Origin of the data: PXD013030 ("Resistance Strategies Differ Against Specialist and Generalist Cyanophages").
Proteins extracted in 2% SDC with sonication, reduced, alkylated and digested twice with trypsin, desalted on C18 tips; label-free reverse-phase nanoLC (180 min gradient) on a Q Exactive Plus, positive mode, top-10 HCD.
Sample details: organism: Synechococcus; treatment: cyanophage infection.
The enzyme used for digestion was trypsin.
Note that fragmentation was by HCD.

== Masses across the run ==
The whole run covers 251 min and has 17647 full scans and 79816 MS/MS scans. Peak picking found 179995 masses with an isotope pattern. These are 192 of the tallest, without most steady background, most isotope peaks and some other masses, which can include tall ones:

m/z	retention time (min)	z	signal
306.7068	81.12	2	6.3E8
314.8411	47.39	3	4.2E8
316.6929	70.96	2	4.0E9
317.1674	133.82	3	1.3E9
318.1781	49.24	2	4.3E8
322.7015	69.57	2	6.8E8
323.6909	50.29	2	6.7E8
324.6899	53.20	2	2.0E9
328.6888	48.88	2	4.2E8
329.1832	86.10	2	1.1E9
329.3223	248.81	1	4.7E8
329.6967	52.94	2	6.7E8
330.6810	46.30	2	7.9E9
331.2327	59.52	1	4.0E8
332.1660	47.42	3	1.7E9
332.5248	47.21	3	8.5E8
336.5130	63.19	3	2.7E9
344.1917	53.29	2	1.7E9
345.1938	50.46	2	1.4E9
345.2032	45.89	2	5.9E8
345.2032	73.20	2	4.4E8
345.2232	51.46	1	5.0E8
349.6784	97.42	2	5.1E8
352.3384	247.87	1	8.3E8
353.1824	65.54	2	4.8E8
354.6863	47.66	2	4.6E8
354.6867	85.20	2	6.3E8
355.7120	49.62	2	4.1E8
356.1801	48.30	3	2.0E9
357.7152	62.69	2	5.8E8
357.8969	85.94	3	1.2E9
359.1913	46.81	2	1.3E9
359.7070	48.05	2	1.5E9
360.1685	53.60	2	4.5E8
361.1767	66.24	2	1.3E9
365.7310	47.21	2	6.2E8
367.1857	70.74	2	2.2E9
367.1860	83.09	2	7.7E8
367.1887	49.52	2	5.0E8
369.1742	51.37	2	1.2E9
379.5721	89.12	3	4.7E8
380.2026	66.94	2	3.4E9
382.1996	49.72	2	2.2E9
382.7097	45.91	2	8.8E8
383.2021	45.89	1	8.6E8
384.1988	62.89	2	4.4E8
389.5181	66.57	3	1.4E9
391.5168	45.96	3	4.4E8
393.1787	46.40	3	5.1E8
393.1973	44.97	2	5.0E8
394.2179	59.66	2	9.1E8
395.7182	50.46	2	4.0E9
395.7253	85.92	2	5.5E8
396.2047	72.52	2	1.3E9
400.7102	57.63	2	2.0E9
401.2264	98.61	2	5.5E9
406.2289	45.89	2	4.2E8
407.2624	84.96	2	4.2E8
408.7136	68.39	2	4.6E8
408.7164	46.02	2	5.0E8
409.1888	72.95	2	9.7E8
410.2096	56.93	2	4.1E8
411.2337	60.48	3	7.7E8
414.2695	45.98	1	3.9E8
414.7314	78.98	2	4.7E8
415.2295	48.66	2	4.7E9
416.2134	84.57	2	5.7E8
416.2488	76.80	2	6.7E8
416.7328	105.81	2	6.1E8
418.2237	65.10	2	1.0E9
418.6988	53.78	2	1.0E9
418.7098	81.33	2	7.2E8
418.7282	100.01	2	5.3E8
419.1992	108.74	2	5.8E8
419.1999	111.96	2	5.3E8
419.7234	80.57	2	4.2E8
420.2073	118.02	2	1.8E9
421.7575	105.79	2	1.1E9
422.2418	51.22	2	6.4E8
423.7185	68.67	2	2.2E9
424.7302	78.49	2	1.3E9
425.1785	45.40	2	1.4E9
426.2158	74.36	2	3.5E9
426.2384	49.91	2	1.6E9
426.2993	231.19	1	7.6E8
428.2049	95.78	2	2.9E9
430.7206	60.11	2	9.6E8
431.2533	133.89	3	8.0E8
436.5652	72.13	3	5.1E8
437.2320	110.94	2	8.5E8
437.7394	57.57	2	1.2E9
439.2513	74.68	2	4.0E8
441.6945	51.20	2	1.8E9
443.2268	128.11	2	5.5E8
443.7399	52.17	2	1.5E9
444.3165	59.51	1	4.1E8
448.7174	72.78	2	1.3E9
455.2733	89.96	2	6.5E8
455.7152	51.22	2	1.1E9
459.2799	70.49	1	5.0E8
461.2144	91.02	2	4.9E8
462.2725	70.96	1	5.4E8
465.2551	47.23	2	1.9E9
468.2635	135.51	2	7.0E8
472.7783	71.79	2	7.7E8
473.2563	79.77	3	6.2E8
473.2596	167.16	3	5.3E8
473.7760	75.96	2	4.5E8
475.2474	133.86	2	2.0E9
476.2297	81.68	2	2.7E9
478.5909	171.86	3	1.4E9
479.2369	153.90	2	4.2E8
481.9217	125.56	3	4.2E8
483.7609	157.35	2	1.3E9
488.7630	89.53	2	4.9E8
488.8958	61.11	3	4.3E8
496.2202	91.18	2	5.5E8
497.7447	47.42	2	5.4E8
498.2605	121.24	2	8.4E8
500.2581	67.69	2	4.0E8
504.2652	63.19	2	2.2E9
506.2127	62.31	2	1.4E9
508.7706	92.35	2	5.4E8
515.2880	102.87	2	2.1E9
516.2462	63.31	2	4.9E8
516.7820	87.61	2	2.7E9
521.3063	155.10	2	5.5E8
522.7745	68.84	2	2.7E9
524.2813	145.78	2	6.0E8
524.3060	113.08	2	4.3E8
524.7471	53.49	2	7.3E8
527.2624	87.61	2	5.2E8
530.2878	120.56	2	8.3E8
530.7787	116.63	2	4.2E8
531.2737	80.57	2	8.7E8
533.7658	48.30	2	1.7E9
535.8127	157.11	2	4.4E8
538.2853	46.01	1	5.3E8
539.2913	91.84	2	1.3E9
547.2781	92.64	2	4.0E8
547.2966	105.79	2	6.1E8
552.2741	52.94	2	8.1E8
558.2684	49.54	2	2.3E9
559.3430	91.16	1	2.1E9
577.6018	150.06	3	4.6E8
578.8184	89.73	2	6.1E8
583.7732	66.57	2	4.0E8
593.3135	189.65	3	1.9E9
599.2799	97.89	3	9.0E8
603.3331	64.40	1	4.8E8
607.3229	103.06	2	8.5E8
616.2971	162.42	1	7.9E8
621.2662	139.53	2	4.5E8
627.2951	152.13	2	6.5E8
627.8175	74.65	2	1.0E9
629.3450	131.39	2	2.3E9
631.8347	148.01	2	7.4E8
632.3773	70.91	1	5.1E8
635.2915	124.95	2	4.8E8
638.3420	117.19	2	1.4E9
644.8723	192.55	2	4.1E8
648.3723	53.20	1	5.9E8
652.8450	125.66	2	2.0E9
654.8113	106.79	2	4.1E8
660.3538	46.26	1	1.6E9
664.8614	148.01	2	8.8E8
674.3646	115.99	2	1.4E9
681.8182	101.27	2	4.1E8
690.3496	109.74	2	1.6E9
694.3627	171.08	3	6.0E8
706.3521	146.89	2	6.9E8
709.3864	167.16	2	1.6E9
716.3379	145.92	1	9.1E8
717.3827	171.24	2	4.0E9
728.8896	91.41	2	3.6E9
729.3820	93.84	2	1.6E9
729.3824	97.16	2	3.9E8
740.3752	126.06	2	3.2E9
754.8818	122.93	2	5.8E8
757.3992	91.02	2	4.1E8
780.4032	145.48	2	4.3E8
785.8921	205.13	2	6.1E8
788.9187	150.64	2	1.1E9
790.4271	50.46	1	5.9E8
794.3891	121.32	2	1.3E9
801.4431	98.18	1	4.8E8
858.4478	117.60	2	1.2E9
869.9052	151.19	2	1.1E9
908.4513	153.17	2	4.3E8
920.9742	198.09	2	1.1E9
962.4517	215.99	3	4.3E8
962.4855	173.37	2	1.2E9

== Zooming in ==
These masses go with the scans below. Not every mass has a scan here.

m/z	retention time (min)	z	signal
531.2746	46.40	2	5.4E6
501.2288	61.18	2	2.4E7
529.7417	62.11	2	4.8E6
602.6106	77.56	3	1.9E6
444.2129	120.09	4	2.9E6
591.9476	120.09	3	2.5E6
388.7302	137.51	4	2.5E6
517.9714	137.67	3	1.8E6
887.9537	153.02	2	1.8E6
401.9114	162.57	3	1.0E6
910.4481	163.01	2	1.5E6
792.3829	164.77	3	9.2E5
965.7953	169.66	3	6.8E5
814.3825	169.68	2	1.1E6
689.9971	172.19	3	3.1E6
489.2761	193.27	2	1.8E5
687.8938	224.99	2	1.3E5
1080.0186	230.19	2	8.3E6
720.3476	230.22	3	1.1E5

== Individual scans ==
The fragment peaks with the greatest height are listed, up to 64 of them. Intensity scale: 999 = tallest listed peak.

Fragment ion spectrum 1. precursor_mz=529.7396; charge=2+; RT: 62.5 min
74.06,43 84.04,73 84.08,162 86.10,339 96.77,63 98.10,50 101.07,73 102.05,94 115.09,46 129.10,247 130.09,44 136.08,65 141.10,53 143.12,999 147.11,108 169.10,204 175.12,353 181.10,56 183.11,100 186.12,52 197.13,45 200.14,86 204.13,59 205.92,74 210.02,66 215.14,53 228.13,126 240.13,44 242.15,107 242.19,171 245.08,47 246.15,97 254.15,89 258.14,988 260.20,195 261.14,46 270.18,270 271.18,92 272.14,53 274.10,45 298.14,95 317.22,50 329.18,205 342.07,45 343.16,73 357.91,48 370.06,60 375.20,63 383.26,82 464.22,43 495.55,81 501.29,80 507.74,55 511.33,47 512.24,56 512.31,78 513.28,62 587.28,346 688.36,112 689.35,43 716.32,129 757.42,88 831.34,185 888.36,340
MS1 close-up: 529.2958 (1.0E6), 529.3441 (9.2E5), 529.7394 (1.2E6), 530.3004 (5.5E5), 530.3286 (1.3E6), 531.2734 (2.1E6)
Peak labels: 84.04 [immonium E-H2O], 86.10 [immonium L/I], 102.05 [immonium E], 143.12 [a1+], 175.12 [y1+], 200.14 [a2+], 228.13 [b2+], 246.15 [y2+], 343.16 [b3+], 375.20 [y3+], 587.28 [y5+], 716.32 [y6+], 831.34 [y7+], 888.36 [y8+]
Peptide call: [Carbamidomethyl]-LGDEPDEAR
P(correct): 85%
Alternatives: other 15%

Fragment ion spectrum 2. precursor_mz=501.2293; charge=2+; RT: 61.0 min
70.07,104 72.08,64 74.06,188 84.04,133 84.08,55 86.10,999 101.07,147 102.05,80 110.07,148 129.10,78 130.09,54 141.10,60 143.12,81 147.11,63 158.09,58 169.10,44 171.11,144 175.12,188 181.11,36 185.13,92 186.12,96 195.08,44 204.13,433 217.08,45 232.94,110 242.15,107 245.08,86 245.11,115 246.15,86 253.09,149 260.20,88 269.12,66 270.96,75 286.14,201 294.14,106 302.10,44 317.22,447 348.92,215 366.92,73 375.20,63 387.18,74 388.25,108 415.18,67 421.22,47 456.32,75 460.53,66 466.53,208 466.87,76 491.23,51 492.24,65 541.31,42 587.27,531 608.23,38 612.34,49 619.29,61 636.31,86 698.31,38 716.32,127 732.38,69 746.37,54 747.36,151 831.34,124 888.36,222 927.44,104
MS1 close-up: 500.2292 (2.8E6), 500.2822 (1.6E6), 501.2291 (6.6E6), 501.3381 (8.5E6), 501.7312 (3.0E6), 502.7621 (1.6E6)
Against scan 1, the neutral mass is about 57.02 Da lighter. Shared peaks include that scan's y1+, y2+, y3+, y5+, y6+, y7+ and y8+. Shifted by that mass: that scan's b2+ to 171.11, b3+ to 286.14.
Peak labels: 70.07 [immonium P], 84.04 [immonium E-H2O], 86.10 [immonium L/I], 102.05 [immonium E], 143.12 [a2+], 158.09 [y1-NH3+], 171.11 [b2+], 175.12 [y1+], 246.15 [y2+], 286.14 [b3+], 294.14 [y5++], 302.10 [internal-GDE], 375.20 [y3+], 387.18 [a4+], 415.18 [b4+], 587.27 [y5+], 698.31 [y6-H2O+], 716.32 [y6+], 831.34 [y7+], 888.36 [y8+]
Peptide call: LGDEPDEAR
P(correct): 99%

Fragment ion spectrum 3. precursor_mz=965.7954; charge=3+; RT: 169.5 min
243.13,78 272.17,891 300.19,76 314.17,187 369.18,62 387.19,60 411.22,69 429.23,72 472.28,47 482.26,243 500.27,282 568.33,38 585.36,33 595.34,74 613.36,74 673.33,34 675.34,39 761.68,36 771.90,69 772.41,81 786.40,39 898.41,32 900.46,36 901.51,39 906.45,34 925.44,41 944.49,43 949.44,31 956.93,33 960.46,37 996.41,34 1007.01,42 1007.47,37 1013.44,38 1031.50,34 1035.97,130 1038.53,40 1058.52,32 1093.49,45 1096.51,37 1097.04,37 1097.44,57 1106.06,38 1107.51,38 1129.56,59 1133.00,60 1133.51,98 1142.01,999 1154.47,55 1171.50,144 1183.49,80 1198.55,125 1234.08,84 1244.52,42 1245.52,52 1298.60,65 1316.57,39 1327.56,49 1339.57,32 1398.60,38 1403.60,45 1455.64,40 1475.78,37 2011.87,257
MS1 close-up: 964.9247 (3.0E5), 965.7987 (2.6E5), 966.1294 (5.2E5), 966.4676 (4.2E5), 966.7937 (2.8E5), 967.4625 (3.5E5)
Peak labels: 243.13 [internal-IE], 272.17 [y2+], 300.19 [b3+], 314.17 [internal-IEA], 411.22 [b4-H2O+], 429.23 [b4+], 472.28 [a5+], 482.26 [b5-H2O+], 500.27 [b5+], 585.36 [a6+], 595.34 [b6-H2O+], 613.36 [b6+], 786.40 [y7+], 898.41 [y16-NH3++], 944.49 [y9+], 1007.47 [y19++], 1035.97 [y20++], 1058.52 [y10+], 1093.49 [y21++], 1129.56 [y11+], 1133.00 [y22-H2O++], 1133.51 [y22-NH3++], 1142.01 [y22++], 1198.55 [y23++], 1234.08 [y24++], 1298.60 [y25++]
Peptide call: SVIEALPDGGSGLC[Carbamidomethyl]C[Carbamidomethyl]HLANSAGTLQDPR
P(correct): 90%

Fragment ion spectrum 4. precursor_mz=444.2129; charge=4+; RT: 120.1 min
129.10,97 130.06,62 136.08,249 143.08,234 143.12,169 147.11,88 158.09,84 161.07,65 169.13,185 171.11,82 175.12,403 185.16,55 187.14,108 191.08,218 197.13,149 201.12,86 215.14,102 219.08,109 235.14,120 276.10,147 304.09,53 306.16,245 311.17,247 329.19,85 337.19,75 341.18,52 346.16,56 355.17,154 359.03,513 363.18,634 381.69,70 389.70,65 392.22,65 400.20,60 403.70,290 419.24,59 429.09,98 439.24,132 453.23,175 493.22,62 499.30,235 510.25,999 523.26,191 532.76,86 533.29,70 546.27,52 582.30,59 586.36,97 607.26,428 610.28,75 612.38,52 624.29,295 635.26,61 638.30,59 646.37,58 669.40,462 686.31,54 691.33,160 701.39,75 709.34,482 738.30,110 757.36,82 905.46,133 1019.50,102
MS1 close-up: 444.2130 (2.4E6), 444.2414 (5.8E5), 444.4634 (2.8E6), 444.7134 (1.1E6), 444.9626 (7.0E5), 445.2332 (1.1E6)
Peak labels: 136.08 [immonium Y], 158.09 [y1-NH3+], 169.13 [internal-PV-CO], 175.12 [y1+], 197.13 [internal-PV], 235.14 [a2+], 306.16 [y2+], 311.17 [internal-PVN], 355.17 [b6++], 363.18 [y3+], 400.20 [b3+], 403.70 [b7++], 453.23 [b8++], 493.22 [y4-NH3+], 510.25 [y4+], 607.26 [y5-NH3+], 624.29 [y5+], 638.30 [b5+], 691.33 [b6-H2O+], 709.34 [b6+], 738.30 [y6-NH3+], 905.46 [b8+], 1019.50 [b9+]
Peptide call: VYHHTAPVNMNFGMR
P(correct): 99%

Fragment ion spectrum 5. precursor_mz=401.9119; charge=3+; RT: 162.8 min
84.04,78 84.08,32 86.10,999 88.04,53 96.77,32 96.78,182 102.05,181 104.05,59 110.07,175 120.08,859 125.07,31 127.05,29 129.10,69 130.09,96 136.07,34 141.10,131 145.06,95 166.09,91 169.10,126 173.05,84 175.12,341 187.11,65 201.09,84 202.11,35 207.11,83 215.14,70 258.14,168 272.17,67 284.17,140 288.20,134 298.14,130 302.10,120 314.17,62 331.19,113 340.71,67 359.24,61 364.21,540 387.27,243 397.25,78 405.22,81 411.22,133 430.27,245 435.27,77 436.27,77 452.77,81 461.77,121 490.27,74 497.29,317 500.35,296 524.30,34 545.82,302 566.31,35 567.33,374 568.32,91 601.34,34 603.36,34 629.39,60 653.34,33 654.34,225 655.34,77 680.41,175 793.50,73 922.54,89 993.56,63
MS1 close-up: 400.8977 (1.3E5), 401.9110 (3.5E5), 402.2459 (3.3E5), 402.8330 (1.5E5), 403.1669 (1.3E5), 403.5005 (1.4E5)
Peak labels: 84.04 [immonium E-H2O], 86.10 [immonium L/I], 102.05 [immonium E], 110.07 [immonium H], 141.10 [internal-PA-CO], 169.10 [internal-PA], 175.12 [y1+], 201.09 [internal-AE], 284.17 [y5++], 298.14 [internal-PAE], 314.17 [internal-AEL], 340.71 [y6++], 359.24 [y3+], 364.21 [y10+++], 397.25 [y7++], 411.22 [b4+], 430.27 [y4+], 435.27 [internal-LIHA], 452.77 [y8-H2O++], 461.77 [y8++], 497.29 [y9++], 524.30 [b5+], 545.82 [y10++], 567.33 [y5+], 680.41 [y6+], 793.50 [y7+], 922.54 [y8+]
Peptide call: IPAELIHALAR
P(correct): 99%

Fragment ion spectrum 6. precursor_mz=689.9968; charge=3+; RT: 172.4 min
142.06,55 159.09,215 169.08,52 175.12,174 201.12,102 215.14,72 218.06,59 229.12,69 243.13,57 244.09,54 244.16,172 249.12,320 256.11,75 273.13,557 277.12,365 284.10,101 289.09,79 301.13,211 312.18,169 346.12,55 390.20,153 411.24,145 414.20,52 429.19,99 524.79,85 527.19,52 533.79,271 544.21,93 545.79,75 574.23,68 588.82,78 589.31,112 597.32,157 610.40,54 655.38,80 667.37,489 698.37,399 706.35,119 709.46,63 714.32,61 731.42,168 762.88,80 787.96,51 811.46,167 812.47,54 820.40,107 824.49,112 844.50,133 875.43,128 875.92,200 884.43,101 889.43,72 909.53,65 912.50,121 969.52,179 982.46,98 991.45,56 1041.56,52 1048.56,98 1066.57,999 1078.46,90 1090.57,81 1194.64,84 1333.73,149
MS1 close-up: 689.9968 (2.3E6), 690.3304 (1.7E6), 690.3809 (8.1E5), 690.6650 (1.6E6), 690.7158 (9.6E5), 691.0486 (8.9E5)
Peak labels: 159.09 [immonium W], 175.12 [y1+], 201.12 [internal-DL-CO], 215.14 [internal-TI], 218.06 [internal-GC[Carbamidomethyl]], 229.12 [internal-DL], 244.09 [internal-QD], 273.13 [a2+], 284.10 [b2-NH3+], 289.09 [internal-C[Carbamidomethyl]Q], 301.13 [b2+], 312.18 [y2+], 346.12 [internal-GC[Carbamidomethyl]Q], 411.24 [y3+], 414.20 [internal-QDLG], 429.19 [b3+], 524.79 [y9-H2O++], 527.19 [b4-NH3+], 533.79 [y9++], 544.21 [b4+], 588.82 [y10-H2O++], 589.31 [y10-NH3++], 597.32 [y4+], 698.37 [y5+], 706.35 [y12++], 714.32 [b6+], 762.88 [y13++], 811.46 [y6+], 820.40 [y14++], 875.43 [y15-H2O++], 875.92 [y15-NH3++], 884.43 [y15++], 912.50 [y7+], 969.52 [y8+], 1048.56 [y9-H2O+], 1066.57 [y9+], 1194.64 [y10+]
Peptide call: NWQDLGC[Carbamidomethyl]QPGTITWVHR
P(correct): 99%

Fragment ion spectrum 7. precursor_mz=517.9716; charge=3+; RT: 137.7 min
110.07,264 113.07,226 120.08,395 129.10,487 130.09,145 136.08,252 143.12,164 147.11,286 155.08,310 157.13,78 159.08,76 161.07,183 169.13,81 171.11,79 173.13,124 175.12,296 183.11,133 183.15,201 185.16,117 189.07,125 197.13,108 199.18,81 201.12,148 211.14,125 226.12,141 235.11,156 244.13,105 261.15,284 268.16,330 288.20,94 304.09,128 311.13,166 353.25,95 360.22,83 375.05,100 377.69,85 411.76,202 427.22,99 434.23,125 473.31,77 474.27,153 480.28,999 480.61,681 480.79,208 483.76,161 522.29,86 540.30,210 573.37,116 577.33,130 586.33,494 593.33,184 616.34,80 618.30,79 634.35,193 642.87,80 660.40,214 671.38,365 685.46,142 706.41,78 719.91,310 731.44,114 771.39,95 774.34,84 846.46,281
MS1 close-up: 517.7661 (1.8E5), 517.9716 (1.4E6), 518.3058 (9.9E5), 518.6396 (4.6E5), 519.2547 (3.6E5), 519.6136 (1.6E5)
Peak labels: 110.07 [immonium H], 129.10 [y1-H2O+], 130.09 [y1-NH3+], 147.11 [y1+], 183.15 [a2+], 211.14 [b2+], 244.13 [y2-NH3+], 261.15 [y2+], 268.16 [b3+], 360.22 [y3+], 411.76 [y7++], 473.31 [y4+], 483.76 [b9++], 540.30 [b10++], 577.33 [y10-H2O++], 586.33 [y10++], 593.33 [b6+], 642.87 [y11++], 671.38 [y12++], 685.46 [y6+], 719.91 [y13++]
Peptide call: LPGLPDHHVLLVNK
P(correct): 99%

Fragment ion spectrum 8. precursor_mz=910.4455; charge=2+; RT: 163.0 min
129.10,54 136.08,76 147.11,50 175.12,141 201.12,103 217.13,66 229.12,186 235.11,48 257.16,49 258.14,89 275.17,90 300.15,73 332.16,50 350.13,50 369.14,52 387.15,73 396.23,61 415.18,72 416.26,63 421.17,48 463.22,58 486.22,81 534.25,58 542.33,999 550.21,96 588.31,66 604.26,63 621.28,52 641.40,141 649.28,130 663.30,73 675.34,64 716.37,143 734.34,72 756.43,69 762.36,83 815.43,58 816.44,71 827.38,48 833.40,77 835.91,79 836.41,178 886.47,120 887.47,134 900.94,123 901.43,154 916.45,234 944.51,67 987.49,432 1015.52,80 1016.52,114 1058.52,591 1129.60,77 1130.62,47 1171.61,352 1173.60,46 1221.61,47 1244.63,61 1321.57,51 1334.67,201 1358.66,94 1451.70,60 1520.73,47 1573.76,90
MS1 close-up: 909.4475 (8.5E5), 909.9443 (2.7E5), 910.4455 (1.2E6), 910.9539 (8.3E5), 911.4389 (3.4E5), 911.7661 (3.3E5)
Peak labels: 129.10 [y1-H2O+], 136.08 [immonium Y], 147.11 [y1+], 201.12 [a2+], 229.12 [b2+], 235.11 [internal-AY], 257.16 [y2-H2O+], 258.14 [y2-NH3+], 275.17 [y2+], 300.15 [b3+], 350.13 [internal-DAY], 387.15 [internal-EADA], 415.18 [b4+], 421.17 [internal-ADAY], 463.22 [internal-DAYL], 486.22 [b5+], 542.33 [y5+], 621.28 [a6+], 641.40 [y6+], 649.28 [b6+], 756.43 [y7+], 762.36 [b7+], 833.40 [b8+], 901.43 [prec-H2O++], 916.45 [y8+], 987.49 [y9+], 1058.52 [y10+], 1171.61 [y11+], 1334.67 [y12+], 1520.73 [y14+], 1573.76 [y15-H2O+]
Peptide call: VEADAYLAAC[Carbamidomethyl]DVPGIQK
P(correct): 99%

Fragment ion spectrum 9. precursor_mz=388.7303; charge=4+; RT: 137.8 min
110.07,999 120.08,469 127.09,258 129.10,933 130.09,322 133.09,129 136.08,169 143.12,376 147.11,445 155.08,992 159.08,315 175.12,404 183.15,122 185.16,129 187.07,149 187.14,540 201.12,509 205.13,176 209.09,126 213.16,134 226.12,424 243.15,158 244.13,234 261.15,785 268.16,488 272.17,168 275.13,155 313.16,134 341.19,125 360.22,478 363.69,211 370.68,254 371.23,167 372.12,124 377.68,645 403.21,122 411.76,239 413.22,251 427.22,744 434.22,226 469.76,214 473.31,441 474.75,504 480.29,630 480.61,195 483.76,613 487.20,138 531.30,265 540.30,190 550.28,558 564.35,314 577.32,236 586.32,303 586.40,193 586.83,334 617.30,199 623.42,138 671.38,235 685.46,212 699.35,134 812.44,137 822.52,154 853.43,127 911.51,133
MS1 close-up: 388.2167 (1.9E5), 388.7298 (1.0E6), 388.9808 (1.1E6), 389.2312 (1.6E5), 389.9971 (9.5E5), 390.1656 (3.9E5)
The same neutral mass as scan 7, at another charge and at about the same time. Shared peaks include that scan's b10++, y1+, y2+, y3+, y4+, y6+, y7++ and y12++.
Peak labels: 110.07 [immonium H], 129.10 [y1-H2O+], 130.09 [y1-NH3+], 147.11 [y1+], 183.15 [a2+], 243.15 [y2-H2O+], 244.13 [y2-NH3+], 261.15 [y2+], 268.16 [b3+], 360.22 [y3+], 411.76 [y7++], 434.22 [b8++], 473.31 [y4+], 474.75 [b9-H2O++], 480.29 [y8++], 483.76 [b9++], 487.20 [internal-PDHH], 531.30 [b10-H2O++], 540.30 [b10++], 577.32 [y10-H2O++], 586.40 [y5+], 617.30 [internal-PGLPDH], 671.38 [y12++], 685.46 [y6+], 699.35 [internal-PDHHVL], 822.52 [y7+]
Peptide call: LPGLPDHHVLLVNK
P(correct): 99%

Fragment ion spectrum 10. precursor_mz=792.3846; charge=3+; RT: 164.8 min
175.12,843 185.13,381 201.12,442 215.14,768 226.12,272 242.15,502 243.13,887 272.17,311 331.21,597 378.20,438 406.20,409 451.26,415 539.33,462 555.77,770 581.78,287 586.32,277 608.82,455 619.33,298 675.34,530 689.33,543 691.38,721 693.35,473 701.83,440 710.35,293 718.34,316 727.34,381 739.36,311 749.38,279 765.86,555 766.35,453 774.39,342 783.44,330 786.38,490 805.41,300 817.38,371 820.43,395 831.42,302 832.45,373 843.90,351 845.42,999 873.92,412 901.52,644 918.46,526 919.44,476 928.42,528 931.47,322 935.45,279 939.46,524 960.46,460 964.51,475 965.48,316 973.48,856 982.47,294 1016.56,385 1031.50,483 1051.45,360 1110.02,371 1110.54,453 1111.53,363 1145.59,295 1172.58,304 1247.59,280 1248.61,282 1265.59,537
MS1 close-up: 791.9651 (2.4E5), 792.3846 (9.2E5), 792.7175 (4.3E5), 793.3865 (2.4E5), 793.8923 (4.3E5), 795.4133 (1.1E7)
Peak labels: 175.12 [y1+], 331.21 [y3+], 555.77 [y10++], 689.33 [y6+], 701.83 [b13++], 765.86 [b14++], 786.38 [prec-H2O+++], 805.41 [y15++], 843.90 [b16++], 845.42 [y8+], 973.48 [y9+], 1110.54 [y10+], 1247.59 [b12-H2O+], 1265.59 [b12+]
Peptide call: [Gln->pyro-Glu]-QLTSTDHGDLTLHQGVWGDGVR
P(correct): 90%

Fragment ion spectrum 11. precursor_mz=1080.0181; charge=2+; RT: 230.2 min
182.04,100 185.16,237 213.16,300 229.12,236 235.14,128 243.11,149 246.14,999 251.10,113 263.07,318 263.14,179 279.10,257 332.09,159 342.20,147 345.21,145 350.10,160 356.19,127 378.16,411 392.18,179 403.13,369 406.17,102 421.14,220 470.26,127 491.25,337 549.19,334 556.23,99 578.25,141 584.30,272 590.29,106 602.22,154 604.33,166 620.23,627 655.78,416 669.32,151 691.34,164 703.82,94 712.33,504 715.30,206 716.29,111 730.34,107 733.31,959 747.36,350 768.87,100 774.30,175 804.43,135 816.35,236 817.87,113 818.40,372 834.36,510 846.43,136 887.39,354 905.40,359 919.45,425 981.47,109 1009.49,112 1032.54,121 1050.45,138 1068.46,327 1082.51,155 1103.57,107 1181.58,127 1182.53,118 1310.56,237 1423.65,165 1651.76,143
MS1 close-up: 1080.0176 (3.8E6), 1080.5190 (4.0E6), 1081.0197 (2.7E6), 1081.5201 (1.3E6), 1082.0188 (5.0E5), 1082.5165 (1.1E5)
Peak labels: 185.16 [internal-VI-CO], 213.16 [internal-VI], 229.12 [y2-NH3+], 235.14 [internal-YV-CO], 243.11 [internal-NQ], 246.14 [y2+], 251.10 [internal-DY-CO], 263.07 [b2+], 263.14 [internal-YV], 279.10 [internal-DY], 332.09 [b3-H2O+], 342.20 [internal-LLD], 345.21 [y3+], 350.10 [b3+], 356.19 [internal-NQL], 378.16 [internal-DYV], 392.18 [internal-LDY], 403.13 [b4-H2O+], 406.17 [internal-YNQ], 421.14 [b4+], 470.26 [internal-QLLD], 491.25 [y4-NH3+], 549.19 [b5+], 556.23 [b6-CH4SO+], 602.22 [b6-H2O+], 620.23 [b6+], 669.32 [b7-CH4SO+], 715.30 [b7-H2O+], 716.29 [b7-NH3+], 733.31 [b7+], 816.35 [b8-H2O+], 834.36 [b8+], 887.39 [b9-H2O+], 905.40 [b9+], 1050.45 [b10-H2O+], 1068.46 [b10+], 1310.56 [b12+], 1423.65 [b13+], 1651.76 [b15+]
Peptide call: DM[Oxidation]SAQALTAYNQLLDYVIN
P(correct): 99%

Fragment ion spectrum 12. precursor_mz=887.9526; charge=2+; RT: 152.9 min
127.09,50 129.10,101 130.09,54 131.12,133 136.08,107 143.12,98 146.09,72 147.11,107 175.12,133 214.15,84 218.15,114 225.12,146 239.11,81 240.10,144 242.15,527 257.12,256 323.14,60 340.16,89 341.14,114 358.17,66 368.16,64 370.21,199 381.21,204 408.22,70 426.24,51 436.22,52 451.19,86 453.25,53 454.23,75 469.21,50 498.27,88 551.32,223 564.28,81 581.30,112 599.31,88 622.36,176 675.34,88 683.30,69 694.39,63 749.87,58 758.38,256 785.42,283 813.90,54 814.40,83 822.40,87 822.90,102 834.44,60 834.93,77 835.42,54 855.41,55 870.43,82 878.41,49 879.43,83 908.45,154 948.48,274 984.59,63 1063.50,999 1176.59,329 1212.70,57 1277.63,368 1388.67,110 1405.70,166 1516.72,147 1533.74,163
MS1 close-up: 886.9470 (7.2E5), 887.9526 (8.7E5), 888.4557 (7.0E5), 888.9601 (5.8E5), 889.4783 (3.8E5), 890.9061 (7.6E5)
Peak labels: 129.10 [y1-H2O+], 130.09 [y1-NH3+], 136.08 [immonium Y], 147.11 [y1+], 214.15 [a2+], 218.15 [y2+], 225.12 [b2-NH3+], 242.15 [b2+], 257.12 [internal-QQ], 340.16 [internal-QQT-H2O], 358.17 [internal-QQT], 370.21 [b3+], 381.21 [y3+], 498.27 [b4+], 551.32 [y5+], 581.30 [b5-H2O+], 599.31 [b5+], 622.36 [y6+], 694.39 [b6-H2O+], 758.38 [y13-H2O++], 785.42 [y7+], 822.40 [y14-H2O++], 822.90 [y14-H2O++ 13C], 879.43 [prec-NH3++], 948.48 [y8+], 1063.50 [y9+], 1176.59 [y10+], 1277.63 [y11+], 1388.67 [y12-NH3+], 1405.70 [y12+], 1516.72 [y13-NH3+], 1533.74 [y13+]
Peptide call: IQQQTIN[Deamidated]YYAGLYAK
P(correct): 99%

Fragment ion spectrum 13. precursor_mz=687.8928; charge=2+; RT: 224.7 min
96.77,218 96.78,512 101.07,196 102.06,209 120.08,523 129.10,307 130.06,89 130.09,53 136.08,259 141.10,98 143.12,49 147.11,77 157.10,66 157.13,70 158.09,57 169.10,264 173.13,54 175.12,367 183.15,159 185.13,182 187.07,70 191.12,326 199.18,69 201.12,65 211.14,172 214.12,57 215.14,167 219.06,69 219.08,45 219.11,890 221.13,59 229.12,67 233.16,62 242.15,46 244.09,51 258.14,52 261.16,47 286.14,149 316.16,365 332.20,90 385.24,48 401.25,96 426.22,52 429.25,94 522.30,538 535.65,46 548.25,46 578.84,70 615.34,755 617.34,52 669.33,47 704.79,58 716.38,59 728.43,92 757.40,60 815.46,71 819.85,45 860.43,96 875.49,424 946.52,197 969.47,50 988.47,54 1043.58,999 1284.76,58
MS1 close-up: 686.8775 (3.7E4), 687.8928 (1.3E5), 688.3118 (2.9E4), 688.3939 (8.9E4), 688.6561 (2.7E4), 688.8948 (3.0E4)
Peak labels: none
Peptide call: unknown

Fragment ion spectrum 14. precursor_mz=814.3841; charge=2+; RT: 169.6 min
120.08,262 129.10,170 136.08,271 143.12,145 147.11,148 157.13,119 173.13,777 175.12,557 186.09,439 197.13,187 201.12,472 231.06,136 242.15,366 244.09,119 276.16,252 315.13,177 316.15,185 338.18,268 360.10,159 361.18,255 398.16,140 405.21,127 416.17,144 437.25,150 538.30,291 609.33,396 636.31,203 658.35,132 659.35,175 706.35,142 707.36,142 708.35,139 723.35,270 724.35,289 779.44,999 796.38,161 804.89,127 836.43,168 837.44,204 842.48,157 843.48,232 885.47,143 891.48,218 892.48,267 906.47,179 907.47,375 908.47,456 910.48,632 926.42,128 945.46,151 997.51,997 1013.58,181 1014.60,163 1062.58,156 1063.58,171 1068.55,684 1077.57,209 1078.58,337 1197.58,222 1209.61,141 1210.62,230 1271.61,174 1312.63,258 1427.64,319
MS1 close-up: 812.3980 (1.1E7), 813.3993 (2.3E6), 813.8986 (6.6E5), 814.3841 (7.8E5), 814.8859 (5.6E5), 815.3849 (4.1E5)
Peak labels: 136.08 [immonium Y], 173.13 [a2+], 175.12 [y1+], 201.12 [b2+], 231.06 [internal-DD], 242.15 [internal-GLA], 316.15 [b3+], 338.18 [y2+], 360.10 [internal-DDE], 437.25 [y3+], 538.30 [y4+], 609.33 [y5+], 779.44 [y7+], 910.48 [y8+], 997.51 [y9+], 1068.55 [y10+], 1197.58 [y11+], 1427.64 [y13+]
Peptide call: SLDDEASMGLATVYR
P(correct): 99%

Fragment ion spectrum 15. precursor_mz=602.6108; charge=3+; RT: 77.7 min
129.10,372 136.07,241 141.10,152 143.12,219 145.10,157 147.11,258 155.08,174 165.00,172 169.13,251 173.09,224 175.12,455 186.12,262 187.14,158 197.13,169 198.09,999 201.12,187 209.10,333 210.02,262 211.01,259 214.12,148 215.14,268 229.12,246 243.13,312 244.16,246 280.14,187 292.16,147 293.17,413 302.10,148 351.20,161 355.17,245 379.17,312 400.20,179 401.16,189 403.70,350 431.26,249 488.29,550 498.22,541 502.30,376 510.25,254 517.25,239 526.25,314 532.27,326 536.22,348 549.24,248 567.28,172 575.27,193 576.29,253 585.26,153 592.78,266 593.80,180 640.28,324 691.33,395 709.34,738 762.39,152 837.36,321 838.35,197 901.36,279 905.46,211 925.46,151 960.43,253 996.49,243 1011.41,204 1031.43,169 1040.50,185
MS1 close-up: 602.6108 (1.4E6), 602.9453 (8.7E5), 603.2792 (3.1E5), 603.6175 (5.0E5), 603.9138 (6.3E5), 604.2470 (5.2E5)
Against scan 4, the neutral mass is about 31.99 Da heavier. Shared peaks include scan 4's b3+, b6+, b6++, b7++, b8+ and y1+.
Peak labels: 136.07 [immonium Y], 175.12 [y1+], 355.17 [b6++], 379.17 [y3+], 400.20 [b3+], 403.70 [b7++], 510.25 [b9++], 526.25 [y4+], 549.24 [y9++], 576.29 [y5-CH4SO+], 640.28 [y5+], 691.33 [b6-H2O+], 709.34 [b6+], 837.36 [y7-CH4SO+], 901.36 [y7+], 905.46 [b8+]
Peptide call: VYHHTAPVNM[Oxidation]NFGM[Oxidation]R
P(correct): 99%

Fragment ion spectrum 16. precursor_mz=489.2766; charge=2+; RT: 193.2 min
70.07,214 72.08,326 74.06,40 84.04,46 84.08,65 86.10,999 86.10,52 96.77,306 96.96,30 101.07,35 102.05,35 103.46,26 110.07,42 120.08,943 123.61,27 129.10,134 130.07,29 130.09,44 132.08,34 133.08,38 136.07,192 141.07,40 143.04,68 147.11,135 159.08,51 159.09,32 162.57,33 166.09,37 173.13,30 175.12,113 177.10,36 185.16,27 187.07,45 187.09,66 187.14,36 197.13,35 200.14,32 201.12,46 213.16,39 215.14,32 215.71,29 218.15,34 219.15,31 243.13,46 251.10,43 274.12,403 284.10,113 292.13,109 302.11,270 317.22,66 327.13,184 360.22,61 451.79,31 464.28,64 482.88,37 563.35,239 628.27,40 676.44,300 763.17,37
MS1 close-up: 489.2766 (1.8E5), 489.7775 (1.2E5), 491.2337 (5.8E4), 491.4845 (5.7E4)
Peak labels: 72.08 [immonium V], 84.08 [immonium K-NH3], 86.10 [immonium L/I], 120.08 [immonium F], 129.10 [y1-H2O+], 130.09 [y1-NH3+], 147.11 [y1+], 159.09 [immonium W], 185.16 [internal-IV-CO], 200.14 [y2-H2O+], 201.12 [y2-NH3+], 213.16 [internal-IV], 218.15 [y2+], 274.12 [a2+], 284.10 [b2-H2O+], 302.11 [b2+], 317.22 [y3+], 360.22 [internal-IVF], 464.28 [y4+], 563.35 [y5+], 676.44 [y6+]
Peptide call: DWIVFVAK
P(correct): 99%

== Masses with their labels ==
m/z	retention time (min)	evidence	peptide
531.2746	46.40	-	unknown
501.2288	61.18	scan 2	LGDEPDEAR
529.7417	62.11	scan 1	[Carbamidomethyl]-LGDEPDEAR
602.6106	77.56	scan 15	VYHHTAPVNM[Oxidation]NFGM[Oxidation]R
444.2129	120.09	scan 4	VYHHTAPVNMNFGMR
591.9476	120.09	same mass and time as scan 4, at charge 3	VYHHTAPVNMNFGMR
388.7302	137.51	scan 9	LPGLPDHHVLLVNK
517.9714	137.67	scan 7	LPGLPDHHVLLVNK
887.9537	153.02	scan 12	IQQQTIN[Deamidated]YYAGLYAK
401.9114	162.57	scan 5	IPAELIHALAR
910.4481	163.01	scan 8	VEADAYLAAC[Carbamidomethyl]DVPGIQK
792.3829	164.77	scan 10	[Gln->pyro-Glu]-QLTSTDHGDLTLHQGVWGDGVR
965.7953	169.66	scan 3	SVIEALPDGGSGLC[Carbamidomethyl]C[Carbamidomethyl]HLANSAGTLQDPR
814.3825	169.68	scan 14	SLDDEASMGLATVYR
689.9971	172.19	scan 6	NWQDLGC[Carbamidomethyl]QPGTITWVHR
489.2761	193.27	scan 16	DWIVFVAK
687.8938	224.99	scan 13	unknown
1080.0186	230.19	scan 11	DM[Oxidation]SAQALTAYNQLLDYVIN
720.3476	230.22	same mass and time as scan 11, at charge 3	DM[Oxidation]SAQALTAYNQLLDYVIN